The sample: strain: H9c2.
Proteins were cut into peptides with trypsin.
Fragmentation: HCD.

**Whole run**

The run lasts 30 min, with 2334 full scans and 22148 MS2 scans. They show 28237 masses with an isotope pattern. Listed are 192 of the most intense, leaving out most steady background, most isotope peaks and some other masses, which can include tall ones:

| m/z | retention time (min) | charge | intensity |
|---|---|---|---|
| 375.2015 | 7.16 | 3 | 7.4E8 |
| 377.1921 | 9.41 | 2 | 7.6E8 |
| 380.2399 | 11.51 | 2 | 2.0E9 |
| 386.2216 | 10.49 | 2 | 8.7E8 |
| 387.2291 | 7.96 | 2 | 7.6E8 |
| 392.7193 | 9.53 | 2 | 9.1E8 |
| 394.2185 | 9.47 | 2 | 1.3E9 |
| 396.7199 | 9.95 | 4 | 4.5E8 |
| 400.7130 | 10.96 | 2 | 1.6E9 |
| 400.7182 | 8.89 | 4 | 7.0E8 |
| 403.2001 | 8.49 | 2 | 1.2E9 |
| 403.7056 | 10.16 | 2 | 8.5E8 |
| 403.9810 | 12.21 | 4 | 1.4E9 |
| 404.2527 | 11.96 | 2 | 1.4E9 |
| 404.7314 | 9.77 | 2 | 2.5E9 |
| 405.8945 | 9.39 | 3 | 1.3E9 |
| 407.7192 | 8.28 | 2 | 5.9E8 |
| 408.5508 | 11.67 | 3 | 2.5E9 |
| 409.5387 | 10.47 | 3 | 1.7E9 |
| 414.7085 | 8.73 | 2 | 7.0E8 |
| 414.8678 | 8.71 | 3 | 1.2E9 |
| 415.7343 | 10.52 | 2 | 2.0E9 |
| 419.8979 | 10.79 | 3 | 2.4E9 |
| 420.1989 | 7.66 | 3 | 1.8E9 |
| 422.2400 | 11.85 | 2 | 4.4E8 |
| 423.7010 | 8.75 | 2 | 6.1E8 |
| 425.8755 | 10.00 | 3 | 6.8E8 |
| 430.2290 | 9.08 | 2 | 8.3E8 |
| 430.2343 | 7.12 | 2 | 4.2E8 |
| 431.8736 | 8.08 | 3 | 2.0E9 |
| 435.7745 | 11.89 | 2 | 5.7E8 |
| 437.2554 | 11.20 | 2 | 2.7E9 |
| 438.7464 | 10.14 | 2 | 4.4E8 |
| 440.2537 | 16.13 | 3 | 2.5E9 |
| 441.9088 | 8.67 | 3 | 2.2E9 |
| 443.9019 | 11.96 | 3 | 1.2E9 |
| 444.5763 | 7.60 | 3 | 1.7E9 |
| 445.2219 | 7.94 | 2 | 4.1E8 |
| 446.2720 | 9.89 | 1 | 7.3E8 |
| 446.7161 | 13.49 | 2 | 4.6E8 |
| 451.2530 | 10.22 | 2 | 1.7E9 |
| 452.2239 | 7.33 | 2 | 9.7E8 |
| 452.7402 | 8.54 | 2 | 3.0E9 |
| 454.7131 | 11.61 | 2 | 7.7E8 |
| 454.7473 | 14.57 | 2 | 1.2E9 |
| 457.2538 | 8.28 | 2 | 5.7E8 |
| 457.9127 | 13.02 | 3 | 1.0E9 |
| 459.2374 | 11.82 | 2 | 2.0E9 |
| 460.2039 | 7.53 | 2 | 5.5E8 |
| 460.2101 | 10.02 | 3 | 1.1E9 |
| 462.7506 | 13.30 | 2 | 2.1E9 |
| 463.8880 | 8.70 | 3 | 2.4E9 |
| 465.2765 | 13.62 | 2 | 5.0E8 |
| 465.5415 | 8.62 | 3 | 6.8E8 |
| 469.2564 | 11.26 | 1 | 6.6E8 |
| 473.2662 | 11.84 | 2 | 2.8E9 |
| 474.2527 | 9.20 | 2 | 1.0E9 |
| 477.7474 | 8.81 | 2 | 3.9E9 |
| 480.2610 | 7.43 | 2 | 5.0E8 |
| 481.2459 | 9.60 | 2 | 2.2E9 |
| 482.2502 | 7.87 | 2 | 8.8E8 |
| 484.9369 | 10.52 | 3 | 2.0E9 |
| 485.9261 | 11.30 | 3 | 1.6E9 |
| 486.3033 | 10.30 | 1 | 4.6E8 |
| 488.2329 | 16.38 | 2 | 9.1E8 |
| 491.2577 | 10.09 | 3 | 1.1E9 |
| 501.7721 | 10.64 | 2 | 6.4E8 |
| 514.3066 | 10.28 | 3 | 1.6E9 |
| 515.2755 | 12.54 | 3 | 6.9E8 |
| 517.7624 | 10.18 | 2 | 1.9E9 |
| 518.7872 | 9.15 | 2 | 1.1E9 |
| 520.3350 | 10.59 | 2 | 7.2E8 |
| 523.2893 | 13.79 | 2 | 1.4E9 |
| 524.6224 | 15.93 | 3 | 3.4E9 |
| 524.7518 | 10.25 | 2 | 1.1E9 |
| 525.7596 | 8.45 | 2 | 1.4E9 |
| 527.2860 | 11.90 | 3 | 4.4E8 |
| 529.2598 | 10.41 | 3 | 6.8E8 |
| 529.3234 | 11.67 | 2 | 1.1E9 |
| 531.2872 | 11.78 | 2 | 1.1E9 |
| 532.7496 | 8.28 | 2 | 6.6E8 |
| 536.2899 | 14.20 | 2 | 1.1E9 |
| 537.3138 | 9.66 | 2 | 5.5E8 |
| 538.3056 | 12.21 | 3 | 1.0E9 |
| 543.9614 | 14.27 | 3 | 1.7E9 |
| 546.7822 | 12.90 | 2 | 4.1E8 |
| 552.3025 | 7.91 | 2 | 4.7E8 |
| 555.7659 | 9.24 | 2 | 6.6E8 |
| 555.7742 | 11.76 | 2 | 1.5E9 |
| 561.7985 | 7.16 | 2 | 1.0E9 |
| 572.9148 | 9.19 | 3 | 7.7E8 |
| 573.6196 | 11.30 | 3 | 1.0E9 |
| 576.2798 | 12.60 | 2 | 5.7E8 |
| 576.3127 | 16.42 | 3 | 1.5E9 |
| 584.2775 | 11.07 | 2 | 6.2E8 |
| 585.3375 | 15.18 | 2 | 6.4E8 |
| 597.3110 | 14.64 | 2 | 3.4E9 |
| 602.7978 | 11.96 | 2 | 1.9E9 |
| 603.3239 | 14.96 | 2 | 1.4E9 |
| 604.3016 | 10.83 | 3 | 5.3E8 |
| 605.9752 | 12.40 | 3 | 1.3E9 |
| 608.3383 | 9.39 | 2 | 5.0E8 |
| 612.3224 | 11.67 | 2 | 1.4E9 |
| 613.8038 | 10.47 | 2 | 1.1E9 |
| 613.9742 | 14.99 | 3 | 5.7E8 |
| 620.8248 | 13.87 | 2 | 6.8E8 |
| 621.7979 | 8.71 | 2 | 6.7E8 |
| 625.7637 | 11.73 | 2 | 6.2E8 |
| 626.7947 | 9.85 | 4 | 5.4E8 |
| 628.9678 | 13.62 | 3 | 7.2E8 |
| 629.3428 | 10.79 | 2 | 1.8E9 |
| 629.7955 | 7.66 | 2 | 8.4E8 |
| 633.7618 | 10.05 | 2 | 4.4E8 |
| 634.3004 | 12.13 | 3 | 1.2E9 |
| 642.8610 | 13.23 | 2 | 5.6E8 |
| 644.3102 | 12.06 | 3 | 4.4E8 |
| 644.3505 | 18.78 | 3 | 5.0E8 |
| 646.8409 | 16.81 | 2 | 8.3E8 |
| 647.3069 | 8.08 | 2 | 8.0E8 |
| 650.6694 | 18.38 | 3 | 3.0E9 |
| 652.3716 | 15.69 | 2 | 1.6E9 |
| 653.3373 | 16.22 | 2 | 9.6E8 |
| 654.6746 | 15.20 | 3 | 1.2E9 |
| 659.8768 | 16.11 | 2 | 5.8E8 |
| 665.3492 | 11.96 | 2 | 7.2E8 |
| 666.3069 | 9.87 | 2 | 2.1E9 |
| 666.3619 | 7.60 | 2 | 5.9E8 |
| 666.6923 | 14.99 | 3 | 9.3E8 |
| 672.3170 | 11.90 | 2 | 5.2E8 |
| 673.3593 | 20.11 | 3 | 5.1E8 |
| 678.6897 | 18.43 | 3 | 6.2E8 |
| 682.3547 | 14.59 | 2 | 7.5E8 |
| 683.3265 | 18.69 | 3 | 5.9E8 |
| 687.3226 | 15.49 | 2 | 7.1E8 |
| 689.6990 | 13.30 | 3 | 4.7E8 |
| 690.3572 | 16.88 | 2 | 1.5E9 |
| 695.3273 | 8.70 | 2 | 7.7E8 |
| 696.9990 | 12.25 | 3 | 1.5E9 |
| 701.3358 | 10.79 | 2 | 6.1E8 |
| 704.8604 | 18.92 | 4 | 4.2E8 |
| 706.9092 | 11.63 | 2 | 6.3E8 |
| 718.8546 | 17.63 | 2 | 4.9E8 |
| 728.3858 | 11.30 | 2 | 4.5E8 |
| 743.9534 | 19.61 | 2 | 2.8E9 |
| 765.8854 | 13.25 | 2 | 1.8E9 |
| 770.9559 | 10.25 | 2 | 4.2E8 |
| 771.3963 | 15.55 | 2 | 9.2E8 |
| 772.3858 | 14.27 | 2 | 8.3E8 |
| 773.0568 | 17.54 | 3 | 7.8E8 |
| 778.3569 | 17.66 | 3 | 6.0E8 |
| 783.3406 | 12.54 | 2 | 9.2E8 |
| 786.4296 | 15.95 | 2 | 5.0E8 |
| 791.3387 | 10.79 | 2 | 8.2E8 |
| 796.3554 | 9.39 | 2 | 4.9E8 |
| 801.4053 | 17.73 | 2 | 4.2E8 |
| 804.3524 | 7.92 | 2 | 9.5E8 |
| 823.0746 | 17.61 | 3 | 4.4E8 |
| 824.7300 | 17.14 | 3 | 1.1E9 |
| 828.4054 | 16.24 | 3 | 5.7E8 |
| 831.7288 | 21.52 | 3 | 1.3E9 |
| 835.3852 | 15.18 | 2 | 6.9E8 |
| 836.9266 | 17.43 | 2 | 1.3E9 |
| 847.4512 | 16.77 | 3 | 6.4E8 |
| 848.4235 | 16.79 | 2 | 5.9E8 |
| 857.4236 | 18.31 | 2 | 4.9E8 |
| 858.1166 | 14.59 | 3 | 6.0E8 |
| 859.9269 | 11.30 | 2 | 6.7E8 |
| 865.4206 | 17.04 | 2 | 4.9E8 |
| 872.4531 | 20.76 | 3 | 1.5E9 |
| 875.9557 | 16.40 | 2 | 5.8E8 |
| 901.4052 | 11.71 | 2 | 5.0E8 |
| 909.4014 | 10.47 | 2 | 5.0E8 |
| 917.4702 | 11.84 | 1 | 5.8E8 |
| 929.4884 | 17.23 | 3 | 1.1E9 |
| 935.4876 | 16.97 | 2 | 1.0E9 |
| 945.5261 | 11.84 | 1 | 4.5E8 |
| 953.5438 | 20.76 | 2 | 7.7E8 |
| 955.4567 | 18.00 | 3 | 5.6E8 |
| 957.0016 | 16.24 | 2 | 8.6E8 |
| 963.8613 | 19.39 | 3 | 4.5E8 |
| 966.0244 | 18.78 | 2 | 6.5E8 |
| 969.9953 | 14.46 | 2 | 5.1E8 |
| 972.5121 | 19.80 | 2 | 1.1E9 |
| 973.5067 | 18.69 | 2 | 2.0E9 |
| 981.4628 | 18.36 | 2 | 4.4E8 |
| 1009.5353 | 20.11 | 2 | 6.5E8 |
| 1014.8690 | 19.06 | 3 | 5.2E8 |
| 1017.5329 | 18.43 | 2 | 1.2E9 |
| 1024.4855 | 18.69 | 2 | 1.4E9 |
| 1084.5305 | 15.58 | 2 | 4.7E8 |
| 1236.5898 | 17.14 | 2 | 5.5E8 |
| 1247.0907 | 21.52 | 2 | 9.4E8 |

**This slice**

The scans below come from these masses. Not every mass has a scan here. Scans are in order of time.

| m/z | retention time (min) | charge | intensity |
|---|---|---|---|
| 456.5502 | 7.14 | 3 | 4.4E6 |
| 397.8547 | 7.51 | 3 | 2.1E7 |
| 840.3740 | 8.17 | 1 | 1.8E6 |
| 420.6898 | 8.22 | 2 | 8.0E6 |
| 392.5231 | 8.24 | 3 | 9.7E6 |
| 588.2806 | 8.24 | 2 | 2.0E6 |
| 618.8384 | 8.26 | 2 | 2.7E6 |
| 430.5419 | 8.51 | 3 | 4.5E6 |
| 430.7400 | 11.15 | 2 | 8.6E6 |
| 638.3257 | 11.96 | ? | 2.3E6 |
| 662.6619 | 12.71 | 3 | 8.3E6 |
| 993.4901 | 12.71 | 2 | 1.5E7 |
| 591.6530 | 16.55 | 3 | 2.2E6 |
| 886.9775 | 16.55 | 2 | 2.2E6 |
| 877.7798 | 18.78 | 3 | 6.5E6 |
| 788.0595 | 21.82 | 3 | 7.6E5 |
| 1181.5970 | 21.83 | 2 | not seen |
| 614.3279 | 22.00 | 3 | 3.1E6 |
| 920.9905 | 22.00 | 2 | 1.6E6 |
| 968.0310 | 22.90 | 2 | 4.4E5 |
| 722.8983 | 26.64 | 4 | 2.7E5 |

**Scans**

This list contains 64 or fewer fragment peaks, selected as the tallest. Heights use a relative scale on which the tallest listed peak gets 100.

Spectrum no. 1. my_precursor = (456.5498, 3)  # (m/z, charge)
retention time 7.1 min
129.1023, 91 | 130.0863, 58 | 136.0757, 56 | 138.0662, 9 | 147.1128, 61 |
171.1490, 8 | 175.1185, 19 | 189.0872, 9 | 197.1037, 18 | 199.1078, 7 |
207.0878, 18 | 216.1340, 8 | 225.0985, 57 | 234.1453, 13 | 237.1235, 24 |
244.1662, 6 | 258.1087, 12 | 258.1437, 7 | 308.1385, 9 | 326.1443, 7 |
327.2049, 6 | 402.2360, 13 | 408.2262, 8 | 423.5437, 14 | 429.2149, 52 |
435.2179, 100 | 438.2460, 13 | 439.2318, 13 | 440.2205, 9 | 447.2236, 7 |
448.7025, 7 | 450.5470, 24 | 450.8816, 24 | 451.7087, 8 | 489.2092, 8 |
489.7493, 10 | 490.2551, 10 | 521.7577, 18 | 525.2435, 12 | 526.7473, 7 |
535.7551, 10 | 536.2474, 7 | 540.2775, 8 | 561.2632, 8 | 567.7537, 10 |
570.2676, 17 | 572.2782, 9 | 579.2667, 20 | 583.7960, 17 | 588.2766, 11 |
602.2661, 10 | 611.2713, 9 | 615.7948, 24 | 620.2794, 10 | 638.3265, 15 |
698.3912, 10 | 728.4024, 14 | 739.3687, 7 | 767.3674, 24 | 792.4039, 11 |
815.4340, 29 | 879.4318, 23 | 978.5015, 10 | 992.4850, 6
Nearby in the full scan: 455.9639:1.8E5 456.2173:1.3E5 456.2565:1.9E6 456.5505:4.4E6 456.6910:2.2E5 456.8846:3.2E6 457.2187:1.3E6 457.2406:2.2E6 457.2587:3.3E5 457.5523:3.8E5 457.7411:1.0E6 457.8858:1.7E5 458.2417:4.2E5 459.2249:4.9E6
Best candidate: HSTYSSM(ox)RPASK
ID confidence: almost certain
Assignments: 129.1023 [y1-H2O]; 130.0863 [y1-NH3]; 136.0757 [immonium Y]; 147.1128 [y1]; 189.0872 [internal ST]; 197.1037 [a2]; 207.0878 [b2-H2O]; 216.1340 [y2-H2O]; 225.0985 [b2]; 234.1453 [y2]; 308.1385 [b3-H2O]; 326.1443 [b3]; 402.2360 [y4]; 435.2179 [precursor-CH4SO 3+]; 440.2205 [y8 2+]; 450.5470 [precursor-H2O 3+]; 450.8816 [precursor-H2O 3+ M+1]; 489.2092 [b4]; 521.7577 [y9 2+]; 540.2775 [y10-CH4SO 2+]; 567.7537 [b10 2+]; 572.2782 [y10 2+]; 583.7960 [y11-CH4SO 2+]; 602.2661 [b11-H2O 2+]; 611.2713 [b11 2+]; 615.7948 [y11 2+]; 728.4024 [y7-CH4SO]; 792.4039 [y7]; 815.4340 [y8-CH4SO]; 879.4318 [y8]; 978.5015 [y9-CH4SO]

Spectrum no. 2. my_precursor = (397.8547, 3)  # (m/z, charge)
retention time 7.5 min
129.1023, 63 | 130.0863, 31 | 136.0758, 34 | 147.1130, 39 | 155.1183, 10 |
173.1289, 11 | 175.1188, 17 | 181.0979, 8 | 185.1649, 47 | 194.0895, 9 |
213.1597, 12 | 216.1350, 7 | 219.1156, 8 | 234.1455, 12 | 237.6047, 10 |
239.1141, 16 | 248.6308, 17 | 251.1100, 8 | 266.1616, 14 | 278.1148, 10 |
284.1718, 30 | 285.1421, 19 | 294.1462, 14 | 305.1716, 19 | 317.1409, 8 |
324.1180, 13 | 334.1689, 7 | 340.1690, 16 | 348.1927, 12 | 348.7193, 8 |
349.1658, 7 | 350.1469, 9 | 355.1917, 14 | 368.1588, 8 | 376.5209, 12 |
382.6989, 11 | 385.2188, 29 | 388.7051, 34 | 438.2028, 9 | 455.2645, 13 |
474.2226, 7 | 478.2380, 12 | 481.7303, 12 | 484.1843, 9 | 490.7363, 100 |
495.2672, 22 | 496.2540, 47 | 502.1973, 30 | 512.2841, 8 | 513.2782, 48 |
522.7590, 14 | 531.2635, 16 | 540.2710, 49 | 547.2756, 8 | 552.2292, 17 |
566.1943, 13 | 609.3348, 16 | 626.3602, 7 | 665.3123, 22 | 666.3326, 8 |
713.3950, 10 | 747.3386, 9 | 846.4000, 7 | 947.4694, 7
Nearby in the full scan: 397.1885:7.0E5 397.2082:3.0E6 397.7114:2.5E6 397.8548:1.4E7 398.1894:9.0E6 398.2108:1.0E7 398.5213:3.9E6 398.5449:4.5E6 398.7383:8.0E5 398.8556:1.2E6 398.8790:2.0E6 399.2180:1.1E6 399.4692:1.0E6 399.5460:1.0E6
Best candidate: M(ox)PSM(ox)SIQTHK
ID confidence: almost certain
Assignments: 129.1023 [y1-H2O]; 130.0863 [y1-NH3]; 147.1130 [y1]; 181.0979 [b2-CH4SO]; 248.6308 [y4-NH3 2+]; 266.1616 [y2-H2O]; 284.1718 [y2]; 305.1716 [y5-NH3 2+]; 348.1927 [y6-H2O 2+]; 376.5209 [precursor-CH4SO 3+]; 385.2188 [y3]; 495.2672 [y4-H2O]; 496.2540 [y4-NH3]; 502.1973 [b5-CH4SO]; 513.2782 [y4]; 522.7590 [y9 2+]; 566.1943 [b5]; 609.3348 [y5-NH3]; 626.3602 [y5]; 713.3950 [y6]; 947.4694 [y8]

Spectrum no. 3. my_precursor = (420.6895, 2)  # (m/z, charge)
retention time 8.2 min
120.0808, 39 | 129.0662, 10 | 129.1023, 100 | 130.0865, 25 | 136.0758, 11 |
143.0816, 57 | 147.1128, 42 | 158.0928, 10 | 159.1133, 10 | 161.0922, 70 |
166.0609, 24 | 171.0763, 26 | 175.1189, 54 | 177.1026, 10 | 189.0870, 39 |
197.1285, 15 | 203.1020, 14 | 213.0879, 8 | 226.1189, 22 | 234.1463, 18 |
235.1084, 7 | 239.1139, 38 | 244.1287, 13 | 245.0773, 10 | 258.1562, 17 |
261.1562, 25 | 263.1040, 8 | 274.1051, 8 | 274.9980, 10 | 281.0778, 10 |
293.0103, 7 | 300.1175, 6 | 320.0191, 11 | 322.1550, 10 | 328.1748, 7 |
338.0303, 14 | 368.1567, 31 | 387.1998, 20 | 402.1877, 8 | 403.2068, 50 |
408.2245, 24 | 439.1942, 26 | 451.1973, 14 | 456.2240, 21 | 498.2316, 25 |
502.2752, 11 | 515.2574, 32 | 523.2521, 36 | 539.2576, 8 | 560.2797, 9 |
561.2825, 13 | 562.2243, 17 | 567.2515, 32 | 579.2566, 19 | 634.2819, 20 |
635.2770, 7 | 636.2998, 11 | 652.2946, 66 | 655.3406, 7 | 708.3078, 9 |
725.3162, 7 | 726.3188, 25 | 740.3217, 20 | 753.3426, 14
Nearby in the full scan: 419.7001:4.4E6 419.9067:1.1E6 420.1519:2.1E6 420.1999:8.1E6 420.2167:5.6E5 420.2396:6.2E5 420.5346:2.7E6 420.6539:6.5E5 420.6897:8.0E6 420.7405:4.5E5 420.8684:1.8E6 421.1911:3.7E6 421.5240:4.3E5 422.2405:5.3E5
Best candidate: STEDFNK
ID confidence: almost certain
Assignments: 120.0808 [immonium F]; 129.1023 [y1-H2O]; 130.0865 [y1-NH3]; 147.1128 [y1]; 161.0922 [a2]; 171.0763 [b2-H2O]; 189.0870 [b2]; 244.1287 [y2-NH3]; 261.1562 [y2]; 300.1175 [b3-H2O]; 408.2245 [y3]; 523.2521 [y4]; 634.2819 [y5-H2O]; 652.2946 [y5]; 753.3426 [y6]
Apparently also in the isolation window: THEAQIQEM(ox)R (3+), giving 175.1189 [y1]; 239.1139 [b2]; 322.1550 [y2]; 368.1567 [b3]; 439.1942 [b4]; 451.1973 [y3]; 567.2515 [b5]; 579.2566 [y4]

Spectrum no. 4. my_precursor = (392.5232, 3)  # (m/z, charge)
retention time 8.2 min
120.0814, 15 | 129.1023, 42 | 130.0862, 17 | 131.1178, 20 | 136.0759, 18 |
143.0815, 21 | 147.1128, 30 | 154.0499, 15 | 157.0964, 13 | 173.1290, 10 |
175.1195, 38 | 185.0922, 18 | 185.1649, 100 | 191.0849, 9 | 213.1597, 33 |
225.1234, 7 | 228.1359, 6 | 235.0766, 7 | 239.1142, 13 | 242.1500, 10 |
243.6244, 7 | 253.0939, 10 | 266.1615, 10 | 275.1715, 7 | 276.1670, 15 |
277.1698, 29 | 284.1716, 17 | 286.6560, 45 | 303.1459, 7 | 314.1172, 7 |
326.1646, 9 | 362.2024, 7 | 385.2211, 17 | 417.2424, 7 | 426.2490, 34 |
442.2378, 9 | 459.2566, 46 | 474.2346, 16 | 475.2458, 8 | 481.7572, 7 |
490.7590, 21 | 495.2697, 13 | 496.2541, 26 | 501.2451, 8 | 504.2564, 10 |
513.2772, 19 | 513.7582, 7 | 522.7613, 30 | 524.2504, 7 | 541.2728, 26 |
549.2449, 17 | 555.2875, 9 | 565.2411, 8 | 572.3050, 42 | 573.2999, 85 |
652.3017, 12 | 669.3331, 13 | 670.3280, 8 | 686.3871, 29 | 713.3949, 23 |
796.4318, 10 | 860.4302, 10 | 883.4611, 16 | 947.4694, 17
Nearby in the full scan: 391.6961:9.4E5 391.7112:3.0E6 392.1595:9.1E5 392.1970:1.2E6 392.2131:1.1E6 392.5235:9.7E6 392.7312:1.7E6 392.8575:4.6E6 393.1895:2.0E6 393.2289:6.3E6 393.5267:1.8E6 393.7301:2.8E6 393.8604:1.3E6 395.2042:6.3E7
Compared with scan 2, this peptide measures about 15.99 Da lighter. Shared peaks include scan 2's y1, y2, y3, y4, y6, y8 and y9 2+.
Best candidate: MPSM(ox)SIQTHK
ID confidence: almost certain
Assignments: 129.1023 [y1-H2O]; 130.0862 [y1-NH3]; 147.1128 [y1]; 266.1615 [y2-H2O]; 284.1716 [y2]; 385.2211 [y3]; 442.2378 [y8-CH4SO 2+]; 474.2346 [y8 2+]; 490.7590 [y9-CH4SO 2+]; 495.2697 [y4-H2O]; 496.2541 [y4-NH3]; 513.2772 [y4]; 513.7582 [y9-H2O 2+]; 522.7613 [y9 2+]; 713.3949 [y6]; 796.4318 [y7-CH4SO]; 860.4302 [y7]; 883.4611 [y8-CH4SO]; 947.4694 [y8]

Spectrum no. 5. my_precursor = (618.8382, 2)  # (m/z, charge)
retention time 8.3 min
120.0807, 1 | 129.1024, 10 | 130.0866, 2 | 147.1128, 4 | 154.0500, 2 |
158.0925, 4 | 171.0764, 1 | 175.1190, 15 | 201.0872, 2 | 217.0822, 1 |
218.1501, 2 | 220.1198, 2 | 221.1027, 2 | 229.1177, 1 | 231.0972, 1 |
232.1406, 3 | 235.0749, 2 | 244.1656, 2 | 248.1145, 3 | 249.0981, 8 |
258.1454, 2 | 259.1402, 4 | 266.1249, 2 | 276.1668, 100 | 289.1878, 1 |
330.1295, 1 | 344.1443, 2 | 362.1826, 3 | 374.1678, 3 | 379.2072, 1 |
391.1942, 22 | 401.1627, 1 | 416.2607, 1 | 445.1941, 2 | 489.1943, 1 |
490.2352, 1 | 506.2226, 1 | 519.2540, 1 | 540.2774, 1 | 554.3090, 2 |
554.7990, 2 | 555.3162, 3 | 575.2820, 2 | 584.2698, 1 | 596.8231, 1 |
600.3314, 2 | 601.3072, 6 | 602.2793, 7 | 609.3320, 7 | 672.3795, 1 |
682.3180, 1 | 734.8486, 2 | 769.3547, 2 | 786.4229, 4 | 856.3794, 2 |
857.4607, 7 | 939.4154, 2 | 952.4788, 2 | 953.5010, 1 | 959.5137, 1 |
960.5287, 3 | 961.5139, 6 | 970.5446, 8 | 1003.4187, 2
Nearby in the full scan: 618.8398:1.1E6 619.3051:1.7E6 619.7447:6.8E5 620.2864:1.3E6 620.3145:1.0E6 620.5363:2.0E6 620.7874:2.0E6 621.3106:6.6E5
Best candidate: KRAEFTVETR
ID confidence: more likely than not
Also possible: QHLANQQALGR with an M+1 precursor (less likely)
More than one sequence is compatible with the scan.
Assignments (top candidate): 120.0807 [immonium F]; 158.0925 [y1-NH3]; 175.1190 [y1]; 201.0872 [internal AE]; 229.1177 [internal VE]; 231.0972 [internal ET]; 259.1402 [y2-NH3]; 276.1668 [y2]; 554.7990 [y9 2+]; 952.4788 [y8]; 961.5139 [b8]

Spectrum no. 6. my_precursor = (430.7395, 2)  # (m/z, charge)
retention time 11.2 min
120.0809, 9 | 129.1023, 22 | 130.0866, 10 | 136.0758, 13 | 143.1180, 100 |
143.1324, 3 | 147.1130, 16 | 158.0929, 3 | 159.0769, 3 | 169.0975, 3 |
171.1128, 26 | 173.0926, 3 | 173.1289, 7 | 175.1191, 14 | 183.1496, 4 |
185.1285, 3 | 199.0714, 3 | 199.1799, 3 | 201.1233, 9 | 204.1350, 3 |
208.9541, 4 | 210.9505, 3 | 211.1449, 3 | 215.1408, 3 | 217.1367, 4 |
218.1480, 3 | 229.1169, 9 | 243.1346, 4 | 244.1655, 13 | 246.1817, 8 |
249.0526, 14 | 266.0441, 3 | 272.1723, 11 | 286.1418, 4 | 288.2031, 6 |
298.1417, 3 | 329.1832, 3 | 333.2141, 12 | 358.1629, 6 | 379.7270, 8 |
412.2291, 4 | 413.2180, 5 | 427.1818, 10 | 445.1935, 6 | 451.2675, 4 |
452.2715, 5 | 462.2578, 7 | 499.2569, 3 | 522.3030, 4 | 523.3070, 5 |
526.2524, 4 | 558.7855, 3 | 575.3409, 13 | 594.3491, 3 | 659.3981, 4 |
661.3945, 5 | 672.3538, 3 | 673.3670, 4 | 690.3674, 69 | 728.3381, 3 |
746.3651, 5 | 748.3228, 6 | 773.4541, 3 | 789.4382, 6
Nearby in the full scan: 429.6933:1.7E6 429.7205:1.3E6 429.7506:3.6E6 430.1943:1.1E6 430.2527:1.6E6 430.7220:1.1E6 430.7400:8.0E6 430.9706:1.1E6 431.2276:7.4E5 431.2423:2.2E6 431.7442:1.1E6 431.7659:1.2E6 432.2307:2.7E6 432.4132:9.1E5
Best candidate: AVDLESVK
ID confidence: almost certain
Assignments: 129.1023 [y1-H2O]; 130.0866 [y1-NH3]; 143.1180 [a2]; 147.1130 [y1]; 171.1128 [b2]; 201.1233 [internal DL-CO]; 215.1408 [internal LE-CO]; 229.1169 [internal DL]; 243.1346 [internal LE]; 246.1817 [y2]; 286.1418 [b3]; 333.2141 [y3]; 358.1629 [internal DLE]; 445.1935 [internal DLES]; 462.2578 [y4]; 575.3409 [y5]; 672.3538 [y6-H2O]; 690.3674 [y6]; 789.4382 [y7]

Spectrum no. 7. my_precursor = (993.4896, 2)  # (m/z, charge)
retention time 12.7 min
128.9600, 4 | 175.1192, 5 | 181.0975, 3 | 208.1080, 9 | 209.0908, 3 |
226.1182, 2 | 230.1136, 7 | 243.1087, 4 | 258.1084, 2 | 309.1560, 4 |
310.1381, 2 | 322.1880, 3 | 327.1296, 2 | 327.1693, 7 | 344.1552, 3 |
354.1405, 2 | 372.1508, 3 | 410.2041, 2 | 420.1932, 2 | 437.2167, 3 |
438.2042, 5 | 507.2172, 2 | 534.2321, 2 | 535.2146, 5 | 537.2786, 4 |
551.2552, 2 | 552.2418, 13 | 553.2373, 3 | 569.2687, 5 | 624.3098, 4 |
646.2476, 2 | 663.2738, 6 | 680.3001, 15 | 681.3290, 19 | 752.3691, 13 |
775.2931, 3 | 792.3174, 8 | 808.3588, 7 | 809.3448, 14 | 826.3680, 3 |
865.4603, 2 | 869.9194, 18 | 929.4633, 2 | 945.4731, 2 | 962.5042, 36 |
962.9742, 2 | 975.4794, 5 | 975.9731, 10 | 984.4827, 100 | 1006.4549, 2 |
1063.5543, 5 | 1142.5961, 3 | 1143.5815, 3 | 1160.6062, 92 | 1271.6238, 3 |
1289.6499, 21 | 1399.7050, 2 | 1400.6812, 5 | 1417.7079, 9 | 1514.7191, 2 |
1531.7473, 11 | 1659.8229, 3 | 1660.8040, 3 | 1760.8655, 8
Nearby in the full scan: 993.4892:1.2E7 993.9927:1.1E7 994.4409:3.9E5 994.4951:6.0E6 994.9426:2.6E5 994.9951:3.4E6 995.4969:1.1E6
Best candidate: QPTQNQEPTPLAGSSQFR
ID confidence: almost certain
Assignments: 175.1192 [y1]; 208.1080 [b2-H2O]; 209.0908 [b2-NH3]; 226.1182 [b2]; 230.1136 [internal TQ]; 243.1087 [internal QN]; 258.1084 [internal QE]; 309.1560 [b3-H2O]; 310.1381 [b3-NH3]; 322.1880 [y2]; 327.1693 [b3]; 344.1552 [internal TQN]; 354.1405 [internal NQE-H2O]; 372.1508 [internal NQE]; 437.2167 [b4-H2O]; 438.2042 [b4-NH3]; 537.2786 [y4]; 551.2552 [b5-H2O]; 552.2418 [b5-NH3]; 569.2687 [b5]; 624.3098 [y5]; 680.3001 [b6-NH3]; 681.3290 [y6]; 752.3691 [y7]; 808.3588 [b7-H2O]; 809.3448 [b7-NH3]; 826.3680 [b7]; 865.4603 [y8]; 929.4633 [y17 2+]; 945.4731 [y9-NH3]; 962.5042 [y9]; 984.4827 [precursor-H2O 2+]; 1006.4549 [b9-H2O]; 1063.5543 [y10]; 1142.5961 [y11-H2O]; 1143.5815 [y11-NH3]; 1160.6062 [y11]; 1271.6238 [y12-H2O]; 1289.6499 [y12]; 1399.7050 [y13-H2O]; 1400.6812 [y13-NH3]; 1417.7079 [y13]; 1514.7191 [y14-NH3]; 1531.7473 [y14]; 1659.8229 [y15]; 1760.8655 [y16]

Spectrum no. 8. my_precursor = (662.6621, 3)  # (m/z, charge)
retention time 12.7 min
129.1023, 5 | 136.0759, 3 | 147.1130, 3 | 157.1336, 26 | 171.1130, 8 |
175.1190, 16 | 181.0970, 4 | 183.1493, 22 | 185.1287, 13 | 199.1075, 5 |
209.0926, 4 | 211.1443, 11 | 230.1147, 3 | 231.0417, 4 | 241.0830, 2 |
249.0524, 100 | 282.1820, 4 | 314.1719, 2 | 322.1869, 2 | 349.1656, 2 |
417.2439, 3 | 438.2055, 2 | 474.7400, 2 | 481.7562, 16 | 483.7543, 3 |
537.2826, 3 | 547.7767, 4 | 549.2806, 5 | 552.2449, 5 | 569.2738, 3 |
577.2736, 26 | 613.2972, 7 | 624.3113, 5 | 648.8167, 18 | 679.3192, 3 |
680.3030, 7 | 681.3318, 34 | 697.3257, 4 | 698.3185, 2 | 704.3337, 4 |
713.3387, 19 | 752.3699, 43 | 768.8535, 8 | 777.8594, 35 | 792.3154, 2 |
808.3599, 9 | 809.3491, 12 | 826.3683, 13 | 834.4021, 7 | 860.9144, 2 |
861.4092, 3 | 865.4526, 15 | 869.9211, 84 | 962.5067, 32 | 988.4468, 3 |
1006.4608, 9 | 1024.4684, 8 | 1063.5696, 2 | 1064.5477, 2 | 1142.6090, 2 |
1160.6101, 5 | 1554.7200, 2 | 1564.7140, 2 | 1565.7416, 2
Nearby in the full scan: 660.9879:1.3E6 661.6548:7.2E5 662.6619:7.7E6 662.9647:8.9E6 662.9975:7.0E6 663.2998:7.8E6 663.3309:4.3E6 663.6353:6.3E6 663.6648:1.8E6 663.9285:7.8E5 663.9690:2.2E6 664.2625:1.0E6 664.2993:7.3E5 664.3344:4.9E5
Same neutral mass as scan 7, at another charge and at about the same time. Recurring here: scan 7's y2, y4, y5, y6, y7, y8, y9 and y11.
Best candidate: QPTQNQEPTPLAGSSQFR
ID confidence: almost certain
Assignments: 175.1190 [y1]; 209.0926 [b2-NH3]; 282.1820 [internal PLA]; 322.1869 [y2]; 481.7562 [y9 2+]; 537.2826 [y4]; 552.2449 [b5-NH3]; 569.2738 [b5]; 624.3113 [y5]; 679.3192 [b6-H2O]; 680.3030 [b6-NH3]; 681.3318 [y6]; 697.3257 [b6]; 752.3699 [y7]; 808.3599 [b7-H2O]; 809.3491 [b7-NH3]; 826.3683 [b7]; 865.4526 [y8]; 962.5067 [y9]; 1006.4608 [b9-H2O]; 1024.4684 [b9]; 1160.6101 [y11]

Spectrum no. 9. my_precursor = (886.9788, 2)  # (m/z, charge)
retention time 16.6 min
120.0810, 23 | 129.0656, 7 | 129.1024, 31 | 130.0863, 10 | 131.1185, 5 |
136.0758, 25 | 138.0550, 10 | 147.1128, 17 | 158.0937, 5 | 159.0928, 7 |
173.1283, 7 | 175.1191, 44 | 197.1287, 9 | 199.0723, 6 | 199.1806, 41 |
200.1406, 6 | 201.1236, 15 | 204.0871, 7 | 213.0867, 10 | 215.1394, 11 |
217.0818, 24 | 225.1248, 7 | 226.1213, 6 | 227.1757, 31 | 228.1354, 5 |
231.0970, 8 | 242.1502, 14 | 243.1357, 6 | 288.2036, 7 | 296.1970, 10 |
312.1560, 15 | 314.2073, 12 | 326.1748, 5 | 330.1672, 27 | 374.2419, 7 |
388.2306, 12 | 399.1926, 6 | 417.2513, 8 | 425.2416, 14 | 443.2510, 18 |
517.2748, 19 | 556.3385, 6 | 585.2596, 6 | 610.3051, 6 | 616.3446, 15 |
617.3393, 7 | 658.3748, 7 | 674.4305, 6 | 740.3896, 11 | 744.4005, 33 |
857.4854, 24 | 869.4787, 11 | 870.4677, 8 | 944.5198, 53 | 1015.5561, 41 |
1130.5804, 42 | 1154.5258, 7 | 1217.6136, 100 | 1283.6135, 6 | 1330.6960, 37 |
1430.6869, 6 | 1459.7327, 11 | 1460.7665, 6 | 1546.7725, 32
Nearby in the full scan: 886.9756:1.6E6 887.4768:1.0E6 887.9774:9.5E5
Best candidate: LLSELSDASIQVENVR
ID confidence: highly likely
Assignments: 158.0937 [y1-NH3]; 173.1283 [internal LS-CO]; 175.1191 [y1]; 199.0723 [internal SE-H2O]; 199.1806 [a2]; 200.1406 [internal QV-CO]; 201.1236 [internal LS]; 215.1394 [internal EL-CO]; 217.0818 [internal SE]; 225.1248 [internal EL-H2O]; 227.1757 [b2]; 228.1354 [internal QV]; 242.1502 [internal IQ]; 243.1357 [internal EL]; 296.1970 [b3-H2O]; 312.1560 [internal LSE-H2O]; 314.2073 [b3]; 330.1672 [internal LSE]; 388.2306 [y3]; 425.2416 [b4-H2O]; 443.2510 [b4]; 517.2748 [y4]; 556.3385 [b5]; 616.3446 [y5]; 740.3896 [b7-H2O]; 744.4005 [y6]; 857.4854 [y7]; 944.5198 [y8]; 1015.5561 [y9]; 1130.5804 [y10]; 1217.6136 [y11]; 1330.6960 [y12]; 1459.7327 [y13]; 1546.7725 [y14]

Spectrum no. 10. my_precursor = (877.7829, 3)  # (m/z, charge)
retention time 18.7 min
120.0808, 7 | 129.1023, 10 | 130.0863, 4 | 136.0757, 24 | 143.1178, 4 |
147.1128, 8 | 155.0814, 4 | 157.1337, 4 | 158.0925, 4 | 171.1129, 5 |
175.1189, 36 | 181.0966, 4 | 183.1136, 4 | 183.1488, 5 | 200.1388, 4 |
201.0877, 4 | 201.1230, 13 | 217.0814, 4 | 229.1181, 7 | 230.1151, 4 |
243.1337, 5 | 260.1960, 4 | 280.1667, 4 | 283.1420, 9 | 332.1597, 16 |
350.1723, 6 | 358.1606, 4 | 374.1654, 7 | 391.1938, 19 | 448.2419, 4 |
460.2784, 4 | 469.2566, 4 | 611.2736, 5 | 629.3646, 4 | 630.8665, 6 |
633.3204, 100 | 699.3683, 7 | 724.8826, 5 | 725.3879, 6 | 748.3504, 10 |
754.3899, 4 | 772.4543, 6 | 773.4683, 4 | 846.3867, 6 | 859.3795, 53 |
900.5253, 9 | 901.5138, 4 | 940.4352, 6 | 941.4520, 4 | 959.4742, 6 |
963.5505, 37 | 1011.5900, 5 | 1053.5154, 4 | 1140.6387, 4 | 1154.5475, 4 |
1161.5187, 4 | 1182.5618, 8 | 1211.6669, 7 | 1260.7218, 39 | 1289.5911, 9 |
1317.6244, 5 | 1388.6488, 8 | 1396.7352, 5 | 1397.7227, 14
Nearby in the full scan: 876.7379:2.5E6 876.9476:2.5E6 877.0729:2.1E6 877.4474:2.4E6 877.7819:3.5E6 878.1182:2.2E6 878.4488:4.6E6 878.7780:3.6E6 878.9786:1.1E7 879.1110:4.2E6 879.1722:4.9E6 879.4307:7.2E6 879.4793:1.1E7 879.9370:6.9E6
Best candidate: DATSHVLTDLEPGQEYTVLLTAEK with an M+1 precursor
ID confidence: about even
Assignments: 129.1023 [y1-H2O]; 130.0863 [y1-NH3]; 136.0757 [immonium Y]; 147.1128 [y1]; 448.2419 [y4]; 611.2736 [b6]; 724.8826 [y13 2+]; 725.3879 [y13 2+ M+1]; 773.4683 [y7]; 940.4352 [b9]; 1053.5154 [b10]; 1182.5618 [b11]

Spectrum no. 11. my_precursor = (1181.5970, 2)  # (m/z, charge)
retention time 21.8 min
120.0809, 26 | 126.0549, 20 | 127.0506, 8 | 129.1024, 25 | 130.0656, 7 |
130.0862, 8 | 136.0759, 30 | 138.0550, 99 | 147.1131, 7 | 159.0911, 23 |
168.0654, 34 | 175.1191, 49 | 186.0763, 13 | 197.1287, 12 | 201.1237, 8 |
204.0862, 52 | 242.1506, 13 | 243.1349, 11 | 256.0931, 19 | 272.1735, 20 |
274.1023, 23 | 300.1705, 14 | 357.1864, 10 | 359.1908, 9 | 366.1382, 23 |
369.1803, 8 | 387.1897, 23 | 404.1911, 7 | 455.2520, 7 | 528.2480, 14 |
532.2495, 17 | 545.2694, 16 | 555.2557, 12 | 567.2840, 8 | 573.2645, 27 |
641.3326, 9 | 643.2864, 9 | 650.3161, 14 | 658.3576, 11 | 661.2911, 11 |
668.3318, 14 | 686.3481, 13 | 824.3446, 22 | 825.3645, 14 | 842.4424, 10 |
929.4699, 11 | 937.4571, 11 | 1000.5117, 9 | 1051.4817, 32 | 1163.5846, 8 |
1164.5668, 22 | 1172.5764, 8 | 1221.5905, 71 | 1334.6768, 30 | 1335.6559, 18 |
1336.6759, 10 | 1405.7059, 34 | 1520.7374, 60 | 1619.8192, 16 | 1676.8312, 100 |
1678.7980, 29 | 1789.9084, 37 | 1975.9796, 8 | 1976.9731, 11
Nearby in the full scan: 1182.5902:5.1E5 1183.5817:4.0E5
Best candidate: GSELWLGVDALGLNIYEQNDR
ID confidence: highly likely
Assignments: 127.0506 [b2-H2O]; 136.0759 [immonium Y]; 159.0911 [immonium W]; 175.1191 [y1]; 242.1506 [internal ALG]; 243.1349 [internal EL]; 256.0931 [b3-H2O]; 274.1023 [b3]; 300.1705 [internal LW]; 359.1908 [a4]; 369.1803 [b4-H2O]; 387.1897 [b4]; 404.1911 [y3]; 532.2495 [y4]; 545.2694 [a5]; 555.2557 [b5-H2O]; 573.2645 [b5]; 643.2864 [y5-H2O]; 658.3576 [a6]; 661.2911 [y5]; 668.3318 [b6-H2O]; 686.3481 [b6]; 824.3446 [y6]; 842.4424 [b8]; 1051.4817 [y8]; 1164.5668 [y9]; 1172.5764 [precursor-H2O 2+]; 1221.5905 [y10]; 1334.6768 [y11]; 1405.7059 [y12]; 1520.7374 [y13]; 1619.8192 [y14]; 1676.8312 [y15]; 1789.9084 [y16]; 1975.9796 [y17]; 1976.9731 [y17 M+1]

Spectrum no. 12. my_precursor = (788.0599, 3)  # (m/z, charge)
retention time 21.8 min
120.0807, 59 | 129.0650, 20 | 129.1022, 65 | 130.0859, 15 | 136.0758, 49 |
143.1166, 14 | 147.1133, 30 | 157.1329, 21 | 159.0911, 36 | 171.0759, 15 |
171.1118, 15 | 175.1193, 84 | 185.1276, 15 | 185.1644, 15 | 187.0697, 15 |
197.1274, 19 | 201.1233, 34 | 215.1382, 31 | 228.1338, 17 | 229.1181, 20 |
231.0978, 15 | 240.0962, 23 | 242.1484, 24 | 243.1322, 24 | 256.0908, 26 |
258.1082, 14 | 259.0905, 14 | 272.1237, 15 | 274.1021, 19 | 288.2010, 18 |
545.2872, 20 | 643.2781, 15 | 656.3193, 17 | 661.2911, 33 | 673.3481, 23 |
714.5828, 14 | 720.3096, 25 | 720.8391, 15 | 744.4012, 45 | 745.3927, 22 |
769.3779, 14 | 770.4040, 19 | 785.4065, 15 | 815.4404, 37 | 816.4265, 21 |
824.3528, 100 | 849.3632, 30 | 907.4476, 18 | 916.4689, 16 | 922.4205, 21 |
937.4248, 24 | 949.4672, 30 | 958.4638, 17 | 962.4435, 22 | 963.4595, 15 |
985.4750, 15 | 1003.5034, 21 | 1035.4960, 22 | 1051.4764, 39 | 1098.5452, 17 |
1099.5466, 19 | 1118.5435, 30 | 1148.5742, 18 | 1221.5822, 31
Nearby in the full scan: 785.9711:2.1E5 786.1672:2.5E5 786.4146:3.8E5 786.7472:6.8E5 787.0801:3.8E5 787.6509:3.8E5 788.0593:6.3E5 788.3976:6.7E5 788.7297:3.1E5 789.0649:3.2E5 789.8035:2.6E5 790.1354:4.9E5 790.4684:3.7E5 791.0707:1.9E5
Same neutral mass as scan 11, in a different charge state and at about the same time. Recurring here: that scan's b3, y1, y5, y6, y8 and y10.
Best candidate: GSELWLGVDALGLNIYEQNDR
ID confidence: highly likely
Assignments: 136.0758 [immonium Y]; 159.0911 [immonium W]; 175.1193 [y1]; 242.1484 [internal ALG]; 256.0908 [b3-H2O]; 272.1237 [internal GVD]; 274.1021 [b3]; 643.2781 [y5-H2O]; 661.2911 [y5]; 824.3528 [y6]; 937.4248 [y7]; 1051.4764 [y8]; 1221.5822 [y10]

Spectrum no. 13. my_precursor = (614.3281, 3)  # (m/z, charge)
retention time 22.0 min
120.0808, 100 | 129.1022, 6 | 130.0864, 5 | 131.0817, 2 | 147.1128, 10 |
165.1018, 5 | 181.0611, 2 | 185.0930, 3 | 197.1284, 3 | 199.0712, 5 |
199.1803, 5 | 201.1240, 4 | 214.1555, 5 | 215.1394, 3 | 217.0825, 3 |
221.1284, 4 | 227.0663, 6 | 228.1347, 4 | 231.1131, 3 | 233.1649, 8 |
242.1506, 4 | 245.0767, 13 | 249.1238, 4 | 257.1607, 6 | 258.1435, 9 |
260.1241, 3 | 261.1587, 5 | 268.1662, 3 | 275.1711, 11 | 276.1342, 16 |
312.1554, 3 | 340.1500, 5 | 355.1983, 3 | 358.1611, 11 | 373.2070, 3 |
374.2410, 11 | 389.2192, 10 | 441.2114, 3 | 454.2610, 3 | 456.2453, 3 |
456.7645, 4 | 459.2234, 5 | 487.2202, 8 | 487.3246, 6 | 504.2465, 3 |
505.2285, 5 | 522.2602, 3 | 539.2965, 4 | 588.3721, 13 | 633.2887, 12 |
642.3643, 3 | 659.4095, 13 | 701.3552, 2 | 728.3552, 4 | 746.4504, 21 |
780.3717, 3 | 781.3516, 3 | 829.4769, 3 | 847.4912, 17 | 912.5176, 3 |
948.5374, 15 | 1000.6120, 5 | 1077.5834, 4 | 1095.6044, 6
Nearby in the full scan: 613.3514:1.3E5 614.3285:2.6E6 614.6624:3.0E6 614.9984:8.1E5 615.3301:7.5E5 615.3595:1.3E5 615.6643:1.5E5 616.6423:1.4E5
Best candidate: EDLFQIFTTSATLVQK
ID confidence: almost certain
Assignments: 120.0808 [immonium F]; 129.1022 [y1-H2O]; 130.0864 [y1-NH3]; 147.1128 [y1]; 197.1284 [internal TL-H2O]; 214.1555 [internal QI-CO]; 215.1394 [internal TL]; 217.0825 [a2]; 221.1284 [internal FT-CO]; 227.0663 [b2-H2O]; 228.1347 [internal VQ]; 231.1131 [internal FT-H2O]; 233.1649 [internal LF-CO]; 242.1506 [internal QI]; 245.0767 [b2]; 249.1238 [internal FT]; 257.1607 [y2-H2O]; 258.1435 [y2-NH3]; 260.1241 [internal TSA]; 261.1587 [internal LF]; 275.1711 [y2]; 276.1342 [internal FQ]; 340.1500 [b3-H2O]; 358.1611 [b3]; 373.2070 [internal SATL]; 374.2410 [y3]; 389.2192 [internal LFQ]; 487.2202 [b4-H2O]; 487.3246 [y4]; 504.2465 [internal DLFQ]; 505.2285 [b4]; 539.2965 [y10-H2O 2+]; 588.3721 [y5]; 633.2887 [b5]; 659.4095 [y6]; 728.3552 [b6-H2O]; 829.4769 [y8-H2O]; 847.4912 [y8]; 948.5374 [y9]; 1095.6044 [y10]

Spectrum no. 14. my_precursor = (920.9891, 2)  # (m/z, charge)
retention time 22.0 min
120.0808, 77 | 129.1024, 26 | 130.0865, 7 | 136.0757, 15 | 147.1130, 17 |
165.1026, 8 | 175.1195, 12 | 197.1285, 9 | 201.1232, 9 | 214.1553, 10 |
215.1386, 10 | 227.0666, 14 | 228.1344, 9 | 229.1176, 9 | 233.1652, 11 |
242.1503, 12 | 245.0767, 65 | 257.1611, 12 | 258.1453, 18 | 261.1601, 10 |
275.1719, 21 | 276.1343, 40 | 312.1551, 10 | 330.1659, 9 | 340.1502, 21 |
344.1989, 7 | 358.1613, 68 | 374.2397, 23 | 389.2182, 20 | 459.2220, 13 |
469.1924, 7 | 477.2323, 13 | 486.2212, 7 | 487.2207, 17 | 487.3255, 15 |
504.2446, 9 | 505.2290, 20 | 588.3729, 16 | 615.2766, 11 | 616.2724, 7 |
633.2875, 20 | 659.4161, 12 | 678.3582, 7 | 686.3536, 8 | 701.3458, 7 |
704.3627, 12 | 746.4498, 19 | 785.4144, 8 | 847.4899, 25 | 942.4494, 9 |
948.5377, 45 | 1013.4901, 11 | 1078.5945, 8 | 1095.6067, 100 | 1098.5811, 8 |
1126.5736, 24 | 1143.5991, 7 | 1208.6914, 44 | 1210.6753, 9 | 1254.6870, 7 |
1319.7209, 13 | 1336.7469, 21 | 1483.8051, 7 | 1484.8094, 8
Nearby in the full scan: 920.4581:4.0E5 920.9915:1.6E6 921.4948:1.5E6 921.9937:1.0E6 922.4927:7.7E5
Same neutral mass as scan 13, at another charge and at about the same time. The peaks in common include that scan's y2, y3, y4, y5, y6, y8, y9 and y10.
Best candidate: EDLFQIFTTSATLVQK
ID confidence: almost certain
Assignments: 120.0808 [immonium F]; 129.1024 [y1-H2O]; 130.0865 [y1-NH3]; 147.1130 [y1]; 197.1285 [internal TL-H2O]; 201.1232 [internal DL-CO]; 214.1553 [internal QI-CO]; 215.1386 [internal TL]; 227.0666 [b2-H2O]; 228.1344 [internal VQ]; 229.1176 [internal DL]; 233.1652 [internal LF-CO]; 242.1503 [internal QI]; 245.0767 [b2]; 257.1611 [y2-H2O]; 258.1453 [y2-NH3]; 261.1601 [internal LF]; 275.1719 [y2]; 276.1343 [internal FQ]; 330.1659 [a3]; 340.1502 [b3-H2O]; 358.1613 [b3]; 374.2397 [y3]; 389.2182 [internal LFQ]; 477.2323 [a4]; 487.2207 [b4-H2O]; 487.3255 [y4]; 504.2446 [internal DLFQ]; 505.2290 [b4]; 588.3729 [y5]; 615.2766 [b5-H2O]; 633.2875 [b5]; 659.4161 [y6]; 746.4498 [y7]; 847.4899 [y8]; 948.5377 [y9]; 1095.6067 [y10]; 1208.6914 [y11]; 1319.7209 [y12-NH3]; 1336.7469 [y12]; 1483.8051 [y13]; 1484.8094 [y13 M+1]

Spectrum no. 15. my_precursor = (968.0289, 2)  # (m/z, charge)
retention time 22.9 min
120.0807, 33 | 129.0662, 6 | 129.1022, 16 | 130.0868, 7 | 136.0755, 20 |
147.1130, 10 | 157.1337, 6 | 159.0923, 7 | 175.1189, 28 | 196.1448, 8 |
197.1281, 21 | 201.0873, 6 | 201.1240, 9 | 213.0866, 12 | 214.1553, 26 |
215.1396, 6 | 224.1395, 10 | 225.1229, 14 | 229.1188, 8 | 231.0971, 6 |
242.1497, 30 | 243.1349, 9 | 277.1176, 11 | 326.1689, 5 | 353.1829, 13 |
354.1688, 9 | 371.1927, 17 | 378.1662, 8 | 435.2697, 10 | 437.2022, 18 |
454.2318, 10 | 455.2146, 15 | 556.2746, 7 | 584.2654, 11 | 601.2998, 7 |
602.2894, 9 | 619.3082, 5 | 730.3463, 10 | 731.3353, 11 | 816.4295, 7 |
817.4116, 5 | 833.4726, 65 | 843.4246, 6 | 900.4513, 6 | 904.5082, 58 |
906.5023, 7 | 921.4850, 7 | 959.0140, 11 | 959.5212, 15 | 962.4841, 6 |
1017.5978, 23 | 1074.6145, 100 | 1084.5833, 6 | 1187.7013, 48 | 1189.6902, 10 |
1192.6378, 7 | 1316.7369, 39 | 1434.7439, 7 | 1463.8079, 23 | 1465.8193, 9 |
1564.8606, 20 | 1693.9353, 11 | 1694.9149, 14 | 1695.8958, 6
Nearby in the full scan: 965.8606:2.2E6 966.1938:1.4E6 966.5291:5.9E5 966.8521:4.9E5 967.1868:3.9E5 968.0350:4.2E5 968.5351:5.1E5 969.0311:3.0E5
Best candidate: QLETFELGLAPMAVFLR
ID confidence: almost certain
Assignments: 120.0807 [immonium F]; 175.1189 [y1]; 213.0866 [internal ET-H2O]; 214.1553 [a2]; 215.1396 [internal LE-CO]; 224.1395 [b2-H2O]; 225.1229 [b2-NH3]; 231.0971 [internal ET]; 242.1497 [b2]; 243.1349 [internal LE]; 277.1176 [internal FE]; 353.1829 [b3-H2O]; 354.1688 [b3-NH3]; 371.1927 [b3]; 378.1662 [internal ETF]; 435.2697 [y3]; 454.2318 [b4-H2O]; 455.2146 [b4-NH3]; 601.2998 [b5-H2O]; 619.3082 [b5]; 730.3463 [b6-H2O]; 833.4726 [y7]; 843.4246 [b7-H2O]; 900.4513 [b8-H2O]; 904.5082 [y8]; 959.0140 [precursor-H2O 2+]; 959.5212 [precursor-H2O 2+ M+1]; 1017.5978 [y9]; 1074.6145 [y10]; 1187.7013 [y11]; 1316.7369 [y12]; 1463.8079 [y13]; 1564.8606 [y14]

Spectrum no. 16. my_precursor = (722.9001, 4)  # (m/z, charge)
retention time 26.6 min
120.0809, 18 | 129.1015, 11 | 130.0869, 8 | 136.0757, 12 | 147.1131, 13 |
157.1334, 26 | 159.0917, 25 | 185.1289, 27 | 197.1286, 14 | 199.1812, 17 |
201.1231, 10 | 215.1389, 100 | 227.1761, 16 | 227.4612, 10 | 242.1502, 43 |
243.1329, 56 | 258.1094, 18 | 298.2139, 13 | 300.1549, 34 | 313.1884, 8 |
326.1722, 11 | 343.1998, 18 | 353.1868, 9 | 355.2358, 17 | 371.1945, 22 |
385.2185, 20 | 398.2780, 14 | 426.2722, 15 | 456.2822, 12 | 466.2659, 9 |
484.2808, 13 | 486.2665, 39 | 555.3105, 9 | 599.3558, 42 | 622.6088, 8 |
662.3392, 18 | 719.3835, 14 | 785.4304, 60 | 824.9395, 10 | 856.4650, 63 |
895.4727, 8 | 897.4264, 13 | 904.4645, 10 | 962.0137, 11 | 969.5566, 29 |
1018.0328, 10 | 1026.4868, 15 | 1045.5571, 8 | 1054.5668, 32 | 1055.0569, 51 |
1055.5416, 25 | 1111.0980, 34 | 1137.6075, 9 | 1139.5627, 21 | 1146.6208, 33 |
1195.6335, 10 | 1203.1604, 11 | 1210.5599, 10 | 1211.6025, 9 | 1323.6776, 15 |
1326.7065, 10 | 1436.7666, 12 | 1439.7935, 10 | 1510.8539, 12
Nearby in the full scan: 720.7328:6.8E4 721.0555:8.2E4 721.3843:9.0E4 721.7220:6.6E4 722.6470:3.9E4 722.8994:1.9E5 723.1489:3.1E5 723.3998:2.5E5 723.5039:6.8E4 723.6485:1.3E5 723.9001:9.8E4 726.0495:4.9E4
Best candidate: LEGALLALGQFQHALDELLAWLTHTK
ID confidence: almost certain
Assignments: 120.0809 [immonium F]; 129.1015 [y1-H2O]; 130.0869 [y1-NH3]; 147.1131 [y1]; 157.1334 [internal AL-CO]; 159.0917 [immonium W]; 185.1289 [internal AL]; 199.1812 [internal LL-CO]; 215.1389 [a2]; 227.1761 [internal LL]; 242.1502 [internal GAL]; 243.1329 [b2]; 258.1094 [internal EGA]; 298.2139 [internal ALL]; 300.1549 [b3]; 343.1998 [a4]; 353.1868 [b4-H2O]; 355.2358 [internal GALL]; 371.1945 [b4]; 385.2185 [y3]; 456.2822 [a5]; 466.2659 [b5-H2O]; 484.2808 [b5]; 486.2665 [y4]; 599.3558 [y5]; 785.4304 [y6]; 856.4650 [y7]; 895.4727 [b17-NH3 2+]; 962.0137 [y16 2+]; 969.5566 [y8]; 1045.5571 [y18-H2O 2+]; 1054.5668 [y18 2+]; 1111.0980 [y19 2+]; 1137.6075 [y20-H2O 2+]; 1146.6208 [y20 2+]; 1203.1604 [y21 2+]; 1326.7065 [y11]; 1439.7935 [y12]; 1510.8539 [y13]

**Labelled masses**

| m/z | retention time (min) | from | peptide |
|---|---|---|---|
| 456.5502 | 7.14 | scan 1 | HSTYSSM(ox)RPASK |
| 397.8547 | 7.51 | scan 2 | M(ox)PSM(ox)SIQTHK |
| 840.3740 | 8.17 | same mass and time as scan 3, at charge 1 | STEDFNK |
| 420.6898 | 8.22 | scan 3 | STEDFNK |
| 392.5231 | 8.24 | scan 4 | MPSM(ox)SIQTHK |
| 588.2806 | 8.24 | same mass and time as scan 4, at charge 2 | MPSM(ox)SIQTHK |
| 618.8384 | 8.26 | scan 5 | KRAEFTVETR (uncertain) |
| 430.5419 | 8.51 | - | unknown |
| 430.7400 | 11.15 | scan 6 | AVDLESVK |
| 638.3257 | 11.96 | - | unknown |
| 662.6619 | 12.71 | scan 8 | QPTQNQEPTPLAGSSQFR |
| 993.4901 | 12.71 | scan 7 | QPTQNQEPTPLAGSSQFR |
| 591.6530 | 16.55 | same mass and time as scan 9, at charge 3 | LLSELSDASIQVENVR |
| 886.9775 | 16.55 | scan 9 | LLSELSDASIQVENVR |
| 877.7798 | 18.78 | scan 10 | DATSHVLTDLEPGQEYTVLLTAEK with an M+1 precursor (only a guess) |
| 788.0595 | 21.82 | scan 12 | GSELWLGVDALGLNIYEQNDR |
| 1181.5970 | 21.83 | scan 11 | GSELWLGVDALGLNIYEQNDR |
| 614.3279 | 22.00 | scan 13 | EDLFQIFTTSATLVQK |
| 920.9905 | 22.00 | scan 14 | EDLFQIFTTSATLVQK |
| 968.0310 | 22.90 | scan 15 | QLETFELGLAPMAVFLR |
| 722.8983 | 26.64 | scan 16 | LEGALLALGQFQHALDELLAWLTHTK |